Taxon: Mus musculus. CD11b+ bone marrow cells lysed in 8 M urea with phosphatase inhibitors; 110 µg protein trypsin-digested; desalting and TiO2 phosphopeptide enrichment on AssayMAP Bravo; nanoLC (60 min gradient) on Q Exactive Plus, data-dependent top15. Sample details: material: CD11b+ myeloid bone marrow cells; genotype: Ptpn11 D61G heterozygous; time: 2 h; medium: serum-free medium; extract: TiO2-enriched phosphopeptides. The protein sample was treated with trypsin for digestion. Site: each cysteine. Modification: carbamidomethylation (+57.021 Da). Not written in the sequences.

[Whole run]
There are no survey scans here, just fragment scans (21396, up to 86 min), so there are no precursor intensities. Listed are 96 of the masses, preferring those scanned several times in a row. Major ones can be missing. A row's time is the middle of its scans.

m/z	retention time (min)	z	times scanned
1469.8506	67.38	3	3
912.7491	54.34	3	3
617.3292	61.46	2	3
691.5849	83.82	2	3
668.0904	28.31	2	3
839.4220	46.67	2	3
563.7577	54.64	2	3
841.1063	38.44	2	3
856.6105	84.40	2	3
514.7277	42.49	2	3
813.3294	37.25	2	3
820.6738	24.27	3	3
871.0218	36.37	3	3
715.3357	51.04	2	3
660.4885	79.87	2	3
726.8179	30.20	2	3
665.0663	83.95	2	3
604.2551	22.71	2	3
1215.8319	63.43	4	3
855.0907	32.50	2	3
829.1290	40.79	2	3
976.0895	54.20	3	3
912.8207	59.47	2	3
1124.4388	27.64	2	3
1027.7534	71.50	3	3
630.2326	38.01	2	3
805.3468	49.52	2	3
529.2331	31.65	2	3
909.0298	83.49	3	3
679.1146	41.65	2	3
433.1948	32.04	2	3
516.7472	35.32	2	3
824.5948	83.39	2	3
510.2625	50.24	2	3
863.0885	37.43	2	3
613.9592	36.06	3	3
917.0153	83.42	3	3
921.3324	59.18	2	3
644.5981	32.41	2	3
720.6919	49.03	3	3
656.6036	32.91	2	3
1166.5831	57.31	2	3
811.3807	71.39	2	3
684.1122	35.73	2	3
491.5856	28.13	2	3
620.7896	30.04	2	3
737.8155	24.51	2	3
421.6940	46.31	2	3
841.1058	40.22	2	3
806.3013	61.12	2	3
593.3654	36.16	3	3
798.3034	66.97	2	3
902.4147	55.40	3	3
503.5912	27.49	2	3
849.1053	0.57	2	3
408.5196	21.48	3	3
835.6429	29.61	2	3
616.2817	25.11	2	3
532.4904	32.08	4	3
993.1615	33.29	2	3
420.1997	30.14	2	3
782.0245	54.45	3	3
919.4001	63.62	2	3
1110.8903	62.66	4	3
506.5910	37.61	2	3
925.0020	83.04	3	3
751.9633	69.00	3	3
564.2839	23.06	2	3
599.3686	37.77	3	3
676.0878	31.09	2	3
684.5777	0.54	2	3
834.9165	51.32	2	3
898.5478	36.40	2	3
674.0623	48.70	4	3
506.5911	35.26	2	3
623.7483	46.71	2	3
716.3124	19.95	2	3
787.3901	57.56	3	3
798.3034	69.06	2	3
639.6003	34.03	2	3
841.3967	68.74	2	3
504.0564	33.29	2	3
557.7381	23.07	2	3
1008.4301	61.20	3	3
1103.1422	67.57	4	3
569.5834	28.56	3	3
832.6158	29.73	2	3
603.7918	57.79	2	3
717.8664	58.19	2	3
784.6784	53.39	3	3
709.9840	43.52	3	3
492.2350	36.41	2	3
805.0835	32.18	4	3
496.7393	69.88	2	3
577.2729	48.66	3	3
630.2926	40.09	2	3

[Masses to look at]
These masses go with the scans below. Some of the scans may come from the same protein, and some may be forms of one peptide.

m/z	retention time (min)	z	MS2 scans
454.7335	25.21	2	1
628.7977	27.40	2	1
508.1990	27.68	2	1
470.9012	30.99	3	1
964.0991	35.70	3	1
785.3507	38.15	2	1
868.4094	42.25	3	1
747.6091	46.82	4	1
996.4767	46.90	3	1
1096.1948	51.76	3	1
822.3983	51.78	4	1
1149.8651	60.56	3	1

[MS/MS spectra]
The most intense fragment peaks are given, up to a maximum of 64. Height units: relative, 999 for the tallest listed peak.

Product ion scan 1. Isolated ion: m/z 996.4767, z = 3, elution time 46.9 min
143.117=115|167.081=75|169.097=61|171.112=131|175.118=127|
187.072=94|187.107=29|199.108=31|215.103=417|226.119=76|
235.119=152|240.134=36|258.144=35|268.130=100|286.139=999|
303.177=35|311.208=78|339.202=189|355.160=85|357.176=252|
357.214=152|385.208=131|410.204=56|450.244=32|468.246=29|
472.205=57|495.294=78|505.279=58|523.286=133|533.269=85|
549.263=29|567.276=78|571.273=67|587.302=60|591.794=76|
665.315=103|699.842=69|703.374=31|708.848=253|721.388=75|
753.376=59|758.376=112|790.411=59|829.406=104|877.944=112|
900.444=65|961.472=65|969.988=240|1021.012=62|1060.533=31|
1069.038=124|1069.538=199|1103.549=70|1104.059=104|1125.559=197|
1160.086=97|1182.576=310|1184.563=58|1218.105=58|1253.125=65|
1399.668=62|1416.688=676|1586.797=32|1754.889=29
Fragment annotation: 175.118 is y1 +R, 303.177 is y2 +Q, 450.244 is y3 +F, 587.302 is y4 +H, 758.376 is y6 +GN, 829.406 is y7 +A, 900.444 is y8 +A, 1125.559 is y10 +PQ, 1182.576 is y11 +G, 591.794 is y11++, 1416.688 is y13 +PH, 708.848 is y13++, 1586.797 is y15 +GI, 1754.889 is y17 +PA, 877.944 is y17++, 969.988 is y19++ +PS, 1069.038 is y21++ +PT, 215.103 is b2 +VD, 286.139 is b3 +A, 385.208 is b4 +V, 571.273 is b6 +AD, 1399.668 is y13-NH3, 961.472 is y19-NH3++, 1060.533 is y21-NH3++, 1103.549 is y22-H3PO4++, 1160.086 is y23-H3PO4++, 1253.125 is y25-H3PO4++, 268.130 is b3-H2O, 753.376 is b8-H3PO4, 187.107 is a2, 258.144 is a3, 357.214 is a4, 143.117 is int AV-CO, 169.097 is int PA, 171.112 is int AV, 187.072 is int DA, 199.108 is int PT, 226.119 is int PQ, 235.119 is int PH, 339.202 is int PAGI, 357.176 is int DAVA, 410.204 is int PSPAG, 523.286 is int PSPAGI, 1069.538 is y21++ isotope, 1104.059 is y22-H3PO4++ isotope
Peptide call: VDAVADLS(+79.97)PTPSPAGIPHGPQAAGNHFQR, very high
Protein: AT-rich interactive domain-containing protein 2 (Arid2, E9Q7E2)

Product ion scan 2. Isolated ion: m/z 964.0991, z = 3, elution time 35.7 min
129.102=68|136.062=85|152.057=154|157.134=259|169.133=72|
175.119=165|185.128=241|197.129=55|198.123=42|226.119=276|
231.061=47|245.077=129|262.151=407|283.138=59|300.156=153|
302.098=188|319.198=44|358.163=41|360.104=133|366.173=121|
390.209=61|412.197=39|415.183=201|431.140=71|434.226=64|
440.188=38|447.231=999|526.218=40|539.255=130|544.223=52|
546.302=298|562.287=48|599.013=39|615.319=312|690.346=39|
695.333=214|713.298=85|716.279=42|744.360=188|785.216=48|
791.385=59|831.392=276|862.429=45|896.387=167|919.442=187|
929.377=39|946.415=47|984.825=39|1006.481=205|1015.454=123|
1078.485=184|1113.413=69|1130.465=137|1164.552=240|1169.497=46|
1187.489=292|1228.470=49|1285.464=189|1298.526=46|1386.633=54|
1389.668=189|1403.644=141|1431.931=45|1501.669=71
Fragment annotation: 319.198 is y3 +TAK, 434.226 is y4 +D, 562.287 is y5 +Q, 690.346 is y6 +Q, 791.385 is y7 +T, 862.429 is y8 +A, 919.442 is y9 +G, 1006.481 is y10 +S, 1164.552 is y12 +GT, 1389.668 is y14 +PQ, 695.333 is y14++, 440.188 is b4, 539.255 is b5 +V, 896.387 is b9, 129.102 is y1-H2O, 1501.669 is y15-NH3, 1386.633 is y27-NH3++, 1078.485 is b11-H3PO4, 1403.644 is b14-H3PO4, 412.197 is a4, 283.138 is int PQG, 300.156 is int GEI
Peptide call: TSNHVGNGEIS(+79.97)PVEPQGTSGATQQDTAK, very high
Protein: AT-rich interactive domain-containing protein 2 (Arid2, E9Q7E2)

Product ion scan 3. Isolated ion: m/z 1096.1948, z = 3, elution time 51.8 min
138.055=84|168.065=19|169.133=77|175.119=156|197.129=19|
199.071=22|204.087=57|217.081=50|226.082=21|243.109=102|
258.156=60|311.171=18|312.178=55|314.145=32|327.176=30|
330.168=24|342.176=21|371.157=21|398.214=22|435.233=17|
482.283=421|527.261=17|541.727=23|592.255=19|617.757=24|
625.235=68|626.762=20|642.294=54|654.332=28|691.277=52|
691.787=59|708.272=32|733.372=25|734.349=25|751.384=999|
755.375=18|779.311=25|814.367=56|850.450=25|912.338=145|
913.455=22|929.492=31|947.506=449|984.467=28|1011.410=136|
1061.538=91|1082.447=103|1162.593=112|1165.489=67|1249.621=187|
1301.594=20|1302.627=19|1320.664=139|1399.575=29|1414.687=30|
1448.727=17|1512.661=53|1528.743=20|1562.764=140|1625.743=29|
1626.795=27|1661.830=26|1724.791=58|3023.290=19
Fragment annotation: 175.119 is y1 +R, 312.178 is y2 +H, 482.283 is y4 +GL, 654.332 is y6 +GD, 751.384 is y7 +P, 850.450 is y8 +V, 947.506 is y9 +P, 1061.538 is y10 +N, 1162.593 is y11 +T, 1249.621 is y12 +S, 1320.664 is y13 +A, 1448.727 is y14 +Q, 1562.764 is y15 +N, 1661.830 is y16 +V, 258.156 is b2 +RT, 625.235 is b5 +S(+79.97)AE, 912.338 is b8 +TAD, 1011.410 is b9 +V, 1082.447 is b10 +A, 541.727 is b10++, 592.255 is b11++ +T, 1399.575 is b13 +SE, 1512.661 is b14 +L, 1625.743 is b15 +L, 1724.791 is b16 +V, 733.372 is y7-H2O, 734.349 is y7-NH3, 929.492 is y9-H2O, 327.176 is b3-H3PO4, 398.214 is b4-H3PO4, 527.261 is b5-H3PO4, 708.272 is b6-H2O, 779.311 is b7-H2O, 814.367 is b8-H3PO4, 984.467 is b10-H3PO4, 1165.489 is b11-H2O, 626.762 is b12-H2O++, 1301.594 is b13-H3PO4, 691.277 is b13-H2O++, 1414.687 is b14-H3PO4, 169.133 is int PV-CO, 197.129 is int PV, 199.071 is int SE-H2O, 217.081 is int SE, 243.109 is int NQ, 311.171 is int NPV, 314.145 is int NQA, 330.168 is int SEL, 342.176 is int VNQ
Peptide call: RTS(+79.97)AETADVATSELLVNQASTNPVPGDGLHR, high
Protein: Target of EGR1 protein 1 (Toe1, Q9D2E2)

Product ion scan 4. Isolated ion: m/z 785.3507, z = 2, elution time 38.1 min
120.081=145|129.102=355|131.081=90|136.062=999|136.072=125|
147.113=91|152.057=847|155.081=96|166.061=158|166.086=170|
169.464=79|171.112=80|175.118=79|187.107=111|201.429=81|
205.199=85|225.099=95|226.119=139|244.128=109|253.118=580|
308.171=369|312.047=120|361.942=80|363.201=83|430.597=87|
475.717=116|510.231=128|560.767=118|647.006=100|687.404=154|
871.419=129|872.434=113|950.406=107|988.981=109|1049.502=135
Fragment annotation: nothing assigned
Peptide call: no reliable match

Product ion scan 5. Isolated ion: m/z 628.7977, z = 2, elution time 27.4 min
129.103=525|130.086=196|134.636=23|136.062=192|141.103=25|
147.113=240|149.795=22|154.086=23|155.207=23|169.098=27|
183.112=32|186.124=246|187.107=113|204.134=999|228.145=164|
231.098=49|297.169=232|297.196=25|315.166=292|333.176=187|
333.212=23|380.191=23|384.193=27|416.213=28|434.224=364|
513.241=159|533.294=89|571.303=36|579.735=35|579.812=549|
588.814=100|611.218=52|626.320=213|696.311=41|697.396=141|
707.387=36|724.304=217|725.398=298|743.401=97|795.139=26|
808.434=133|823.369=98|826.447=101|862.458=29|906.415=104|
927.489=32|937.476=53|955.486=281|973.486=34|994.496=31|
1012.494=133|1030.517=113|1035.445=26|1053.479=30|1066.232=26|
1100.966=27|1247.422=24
Fragment annotation: 147.113 is y1 +K, 204.134 is y2 +G, 333.176 is y3 +E, 434.224 is y4 +T, 533.294 is y5 +V, 862.458 is y8 +SEI, 228.145 is b2 +RA, 611.218 is b5 +S(+79.97)SE, 724.304 is b6 +I, 823.369 is b7 +V, 129.103 is y1-H2O, 130.086 is y1-NH3, 186.124 is y2-H2O, 187.107 is y2-NH3, 315.166 is y3-H2O, 416.213 is y4-H2O, 297.169 is b3-H3PO4, 513.241 is b5-H3PO4, 626.320 is b6-H3PO4, 725.398 is b7-H3PO4, 826.447 is b8-H3PO4, 906.415 is b8-H2O, 955.486 is b9-H3PO4, 1035.445 is b9-H2O, 1012.494 is b10-H3PO4, 696.311 is a6, 579.812 is parent-H3PO4++, 231.098 is int TE
Peptide call: RAS(+79.97)SEIVTEGK, high
Protein: Sentrin-specific protease 7 (Senp7, Q8BUH8)

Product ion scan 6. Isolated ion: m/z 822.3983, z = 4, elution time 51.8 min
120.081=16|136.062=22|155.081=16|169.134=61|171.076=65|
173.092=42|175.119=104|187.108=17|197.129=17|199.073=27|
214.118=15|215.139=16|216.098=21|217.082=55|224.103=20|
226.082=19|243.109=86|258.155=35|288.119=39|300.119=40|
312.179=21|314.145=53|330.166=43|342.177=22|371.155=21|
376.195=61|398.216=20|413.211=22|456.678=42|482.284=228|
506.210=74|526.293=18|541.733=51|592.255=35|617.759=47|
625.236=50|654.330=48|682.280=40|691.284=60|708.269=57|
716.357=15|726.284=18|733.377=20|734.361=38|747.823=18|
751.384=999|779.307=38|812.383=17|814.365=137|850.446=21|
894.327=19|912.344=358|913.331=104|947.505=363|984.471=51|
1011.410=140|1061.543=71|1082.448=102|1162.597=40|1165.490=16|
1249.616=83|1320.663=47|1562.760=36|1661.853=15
The same neutral mass as scan 3, at another charge and at about the same time. Recurring here: scan 3's y8, y9, y10, y11, y12, y13, y15 and y16.
Fragment annotation: 175.119 is y1 +R, 312.179 is y2 +H, 482.284 is y4 +GL, 654.330 is y6 +GD, 751.384 is y7 +P, 376.195 is y7++, 850.446 is y8 +V, 947.505 is y9 +P, 1061.543 is y10 +N, 1162.597 is y11 +T, 1249.616 is y12 +S, 1320.663 is y13 +A, 1562.760 is y15 +NQ, 1661.853 is y16 +V, 258.155 is b2 +RT, 625.236 is b5 +S(+79.97)AE, 726.284 is b6 +T, 912.344 is b8 +AD, 456.678 is b8++, 1011.410 is b9 +V, 506.210 is b9++, 1082.448 is b10 +A, 541.733 is b10++, 592.255 is b11++ +T, 733.377 is y7-H2O, 734.361 is y7-NH3, 716.357 is y14-NH3++, 398.216 is b4-H3PO4, 708.269 is b6-H2O, 779.307 is b7-H2O, 814.365 is b8-H3PO4, 894.327 is b8-H2O, 984.471 is b10-H3PO4, 1165.490 is b11-H2O, 691.284 is b13-H2O++, 747.823 is b14-H2O++, 155.081 is int PG, 169.134 is int PV-CO, 173.092 is int TA, 197.129 is int PV, 199.073 is int SE-H2O, 214.118 is int VN, 216.098 is int TN, 217.082 is int SE, 243.109 is int NQ, 288.119 is int TAD, 314.145 is int NQA, 330.166 is int SEL, 342.177 is int VNQ, 413.211 is int VNQA
Peptide call: RTS(+79.97)AETADVATSELLVNQASTNPVPGDGLHR, high
Protein: Target of EGR1 protein 1 (Toe1, Q9D2E2)

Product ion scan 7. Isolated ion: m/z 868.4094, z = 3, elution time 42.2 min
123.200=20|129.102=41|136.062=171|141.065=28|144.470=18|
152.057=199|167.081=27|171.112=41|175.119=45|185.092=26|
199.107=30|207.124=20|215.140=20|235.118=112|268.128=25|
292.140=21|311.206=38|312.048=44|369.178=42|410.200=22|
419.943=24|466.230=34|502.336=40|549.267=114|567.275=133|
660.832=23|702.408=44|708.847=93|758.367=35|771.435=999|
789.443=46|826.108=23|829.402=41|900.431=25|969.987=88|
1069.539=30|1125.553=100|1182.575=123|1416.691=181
Compared with scan 1, this peptide measures about 384.20 Da lighter. Recurring here: that scan's y1, y6, y7, y10, y11, y13, y13++ and y19++.
Fragment annotation: 175.119 is y1 +R, 758.367 is y6, 829.402 is y7 +A, 1125.553 is y10 +PQA, 1182.575 is y11 +G, 1416.691 is y13 +PH, 708.847 is y13++, 969.987 is y19++, 369.178 is b4-H3PO4, 466.230 is b5-H3PO4, 567.275 is b6-H3PO4, 292.140 is int PHG, 410.200 is int PSPAG
Peptide call: ADLS(+79.97)PTPSPAGIPHGPQAAGNHFQR, moderate; ADLSPT(+79.97)PSPAGIPHGPQAAGNHFQR, very low
Protein: AT-rich interactive domain-containing protein 2 (Arid2, E9Q7E2)

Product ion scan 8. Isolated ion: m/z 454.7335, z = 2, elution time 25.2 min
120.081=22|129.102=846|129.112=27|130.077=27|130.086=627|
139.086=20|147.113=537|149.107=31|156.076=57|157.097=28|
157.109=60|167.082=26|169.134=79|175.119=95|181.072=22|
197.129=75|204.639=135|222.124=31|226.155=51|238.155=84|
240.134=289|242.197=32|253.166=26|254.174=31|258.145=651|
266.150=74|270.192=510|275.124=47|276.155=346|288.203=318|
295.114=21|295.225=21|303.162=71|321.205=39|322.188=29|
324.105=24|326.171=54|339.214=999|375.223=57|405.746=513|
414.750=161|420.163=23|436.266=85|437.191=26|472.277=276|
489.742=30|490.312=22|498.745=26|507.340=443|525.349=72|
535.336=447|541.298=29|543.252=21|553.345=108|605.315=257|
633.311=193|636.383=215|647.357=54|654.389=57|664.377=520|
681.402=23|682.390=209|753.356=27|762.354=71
Fragment annotation: 147.113 is y1 +K, 276.155 is y2 +E, 375.223 is y3 +V, 472.277 is y4 +P, 270.192 is b2 +RL, 437.191 is b3 +S(+79.97), 633.311 is b5 +PV, 762.354 is b6 +E, 129.102 is y1-H2O, 130.086 is y1-NH3, 258.145 is y2-H2O, 541.298 is y5-H3PO4, 253.166 is b2-NH3, 339.214 is b3-H3PO4, 420.163 is b3-NH3, 436.266 is b4-H3PO4, 535.336 is b5-H3PO4, 664.377 is b6-H3PO4, 129.112 is a1, 242.197 is a2, 605.315 is a5, 405.746 is parent-H3PO4++, 169.134 is int PV-CO, 197.129 is int PV, 326.171 is int PVE
Peptide call: RLS(+79.97)PVEK, very high
Protein: Transcription factor ETV6 (Etv6, P97360)

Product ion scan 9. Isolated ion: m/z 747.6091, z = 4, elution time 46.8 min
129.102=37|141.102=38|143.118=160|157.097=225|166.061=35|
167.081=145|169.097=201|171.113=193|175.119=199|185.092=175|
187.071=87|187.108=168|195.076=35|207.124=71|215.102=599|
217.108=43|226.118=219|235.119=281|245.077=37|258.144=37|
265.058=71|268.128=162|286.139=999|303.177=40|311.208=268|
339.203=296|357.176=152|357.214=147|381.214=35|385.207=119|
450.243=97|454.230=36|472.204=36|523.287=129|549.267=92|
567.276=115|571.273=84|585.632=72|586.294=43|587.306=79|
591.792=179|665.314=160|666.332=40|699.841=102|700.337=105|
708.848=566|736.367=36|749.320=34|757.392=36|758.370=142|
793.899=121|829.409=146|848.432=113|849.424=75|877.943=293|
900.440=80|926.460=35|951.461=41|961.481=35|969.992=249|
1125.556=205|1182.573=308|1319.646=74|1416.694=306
Same neutral mass as scan 1, at another charge and at about the same time. Shared peaks include scan 1's y8, y10, y11, y11++, y13, y13++, y17++ and y19++.
Fragment annotation: 175.119 is y1 +R, 303.177 is y2 +Q, 450.243 is y3 +F, 587.306 is y4 +H, 758.370 is y6 +GN, 829.409 is y7 +A, 900.440 is y8 +A, 1125.556 is y10 +PQ, 1182.573 is y11 +G, 591.792 is y11++, 1319.646 is y12 +H, 1416.694 is y13 +P, 708.848 is y13++, 793.899 is y15++ +GI, 877.943 is y17++ +PA, 585.632 is y17+++, 969.992 is y19++ +PS, 215.102 is b2 +VD, 286.139 is b3 +A, 385.207 is b4 +V, 571.273 is b6 +AD, 700.337 is y13-NH3++, 961.481 is y19-NH3++, 268.128 is b3-H2O, 187.108 is a2, 258.144 is a3, 357.214 is a4, 141.102 is int PA-CO, 143.118 is int AV-CO, 157.097 is int PS-CO, 167.081 is int PS-H2O, 169.097 is int PA, 171.113 is int AV, 185.092 is int PS, 187.071 is int DA, 207.124 is int PH-CO, 226.118 is int PQ, 235.119 is int PH, 265.058 is int S(+79.97)P, 339.203 is int PAGI, 357.176 is int DAVA, 523.287 is int PSPAGI
Peptide call: VDAVADLS(+79.97)PTPSPAGIPHGPQAAGNHFQR, high; VDAVADLSPT(+79.97)PSPAGIPHGPQAAGNHFQR, very low
Protein: AT-rich interactive domain-containing protein 2 (Arid2, E9Q7E2)

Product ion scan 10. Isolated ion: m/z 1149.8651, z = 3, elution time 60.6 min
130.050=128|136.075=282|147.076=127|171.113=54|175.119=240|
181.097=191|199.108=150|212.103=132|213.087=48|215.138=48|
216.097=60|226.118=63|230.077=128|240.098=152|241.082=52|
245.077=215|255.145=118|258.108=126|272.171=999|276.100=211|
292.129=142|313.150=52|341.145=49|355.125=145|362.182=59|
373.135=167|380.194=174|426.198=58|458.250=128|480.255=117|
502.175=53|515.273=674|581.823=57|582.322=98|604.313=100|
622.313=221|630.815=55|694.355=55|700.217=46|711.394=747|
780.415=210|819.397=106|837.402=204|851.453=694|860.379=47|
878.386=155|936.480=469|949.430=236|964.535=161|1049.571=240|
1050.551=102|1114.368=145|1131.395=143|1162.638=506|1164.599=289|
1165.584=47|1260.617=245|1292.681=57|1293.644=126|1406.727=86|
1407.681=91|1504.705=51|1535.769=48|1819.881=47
Fragment annotation: 175.119 is y1 +R, 272.171 is y2 +P, 458.250 is y3 +W, 515.273 is y4 +G, 711.394 is y6 +PV, 878.386 is y7 +S(+79.97), 949.430 is y8 +A, 1260.617 is y11 +PTI, 630.815 is y11++, 1504.705 is y13 +DE, 380.194 is b3 +LEH, 622.313 is b5 +LE, 837.402 is b7 +SQ, 936.480 is b8 +V, 1049.571 is b9 +L, 1164.599 is b10 +D, 1293.644 is b11 +E, 255.145 is y2-NH3, 694.355 is y6-NH3, 780.415 is y7-H3PO4, 860.379 is y7-H2O, 851.453 is y8-H3PO4, 964.535 is y9-H3PO4, 1162.638 is y11-H3PO4, 581.823 is y11-H3PO4++, 1406.727 is y13-H3PO4, 1535.769 is y14-H3PO4, 362.182 is b3-H2O, 604.313 is b5-H2O, 819.397 is b7-H2O, 215.138 is a2, 171.113 is int PT-CO, 181.097 is int PT-H2O, 199.108 is int PT, 216.097 is int SQ, 240.098 is int EQ-H2O, 245.077 is int DE, 258.108 is int EQ, 292.129 is int YQ, 355.125 is int DEQ-H2O, 373.135 is int DEQ, 502.175 is int QEDE, 136.075 is immonium Y, 582.322 is y11-H3PO4++ isotope
Peptide call: LEHLESQVLDEQTYQEDEPTIAS(+79.97)PVGWPR via the M+1 peak, very high
Protein: Transcription factor ETV6 (Etv6, P97360)

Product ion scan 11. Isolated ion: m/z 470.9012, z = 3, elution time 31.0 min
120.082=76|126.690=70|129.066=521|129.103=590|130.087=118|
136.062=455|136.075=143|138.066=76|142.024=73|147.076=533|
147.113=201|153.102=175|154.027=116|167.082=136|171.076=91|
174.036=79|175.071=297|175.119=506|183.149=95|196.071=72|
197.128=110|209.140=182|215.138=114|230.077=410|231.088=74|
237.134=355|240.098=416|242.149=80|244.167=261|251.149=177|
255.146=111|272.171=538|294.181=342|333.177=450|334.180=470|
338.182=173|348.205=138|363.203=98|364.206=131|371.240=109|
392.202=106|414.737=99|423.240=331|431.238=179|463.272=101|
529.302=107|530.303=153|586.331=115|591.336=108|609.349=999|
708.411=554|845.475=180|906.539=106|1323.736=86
Fragment annotation: 175.119 is y1 +R, 272.171 is y2 +P, 371.240 is y3 +V, 609.349 is y5 +HT, 708.411 is y6 +V, 845.475 is y7 +H, 423.240 is y7++, 175.071 is b2 +SS, 255.146 is y2-NH3, 591.336 is y5-H2O, 147.076 is a2, 338.182 is int VHT, 348.205 is int PLH
Peptide call: SST(+79.97)PLHVHTVPR, high
Protein: Transcription factor ETV6 (Etv6, P97360)

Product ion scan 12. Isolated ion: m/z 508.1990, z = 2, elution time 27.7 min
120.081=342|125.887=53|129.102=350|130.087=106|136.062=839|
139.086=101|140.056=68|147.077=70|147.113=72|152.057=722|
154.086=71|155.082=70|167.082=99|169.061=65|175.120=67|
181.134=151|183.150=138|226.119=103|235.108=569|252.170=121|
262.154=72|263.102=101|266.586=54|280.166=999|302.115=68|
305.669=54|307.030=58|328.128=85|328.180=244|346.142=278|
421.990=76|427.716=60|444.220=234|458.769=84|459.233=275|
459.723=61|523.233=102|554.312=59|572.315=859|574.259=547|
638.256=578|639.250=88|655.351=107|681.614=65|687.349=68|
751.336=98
Fragment annotation: 175.120 is y1 +R, 262.154 is y2 +S, 523.233 is y4 +NM(+15.99), 638.256 is y5 +D, 751.336 is y6 +L, 459.233 is y4-CH4SO, 574.259 is y5-CH4SO, 687.349 is y6-CH4SO, 167.082 is b2-H3PO4, 280.166 is b3-H3PO4
Peptide call: S(+79.97)PLDNM(+15.99)SR, very high
Protein: Transcription factor ETV6 (Etv6, P97360)

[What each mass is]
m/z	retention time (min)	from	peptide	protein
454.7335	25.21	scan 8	RLS(+79.97)PVEK	Etv6
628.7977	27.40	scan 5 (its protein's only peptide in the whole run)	RAS(+79.97)SEIVTEGK	Senp7 (rests on one peptide)
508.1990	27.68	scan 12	S(+79.97)PLDNM(+15.99)SR	Etv6
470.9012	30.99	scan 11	SST(+79.97)PLHVHTVPR	Etv6
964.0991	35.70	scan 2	TSNHVGNGEIS(+79.97)PVEPQGTSGATQQDTAK	Arid2
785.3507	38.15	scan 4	not assigned	-
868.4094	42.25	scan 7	ADLS(+79.97)PTPSPAGIPHGPQAAGNHFQR (site uncertain)	Arid2
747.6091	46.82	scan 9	VDAVADLS(+79.97)PTPSPAGIPHGPQAAGNHFQR (site uncertain)	Arid2
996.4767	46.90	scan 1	VDAVADLS(+79.97)PTPSPAGIPHGPQAAGNHFQR	Arid2
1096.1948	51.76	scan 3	RTS(+79.97)AETADVATSELLVNQASTNPVPGDGLHR	Toe1
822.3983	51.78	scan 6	RTS(+79.97)AETADVATSELLVNQASTNPVPGDGLHR	Toe1
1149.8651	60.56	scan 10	LEHLESQVLDEQTYQEDEPTIAS(+79.97)PVGWPR via the M+1 peak	Etv6

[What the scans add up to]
- Scans 1, 2, 7 and 9: 3 peptides of AT-rich interactive domain-containing protein 2 (Arid2, E9Q7E2). These scans cover residues 624-652 and 1375-1402 of its 1828 residues.
- Scans 8, 10, 11 and 12: 4 peptides of Transcription factor ETV6 (Etv6, P97360). These scans cover residues 29-40, 205-219 and 430-458 of its 485 residues.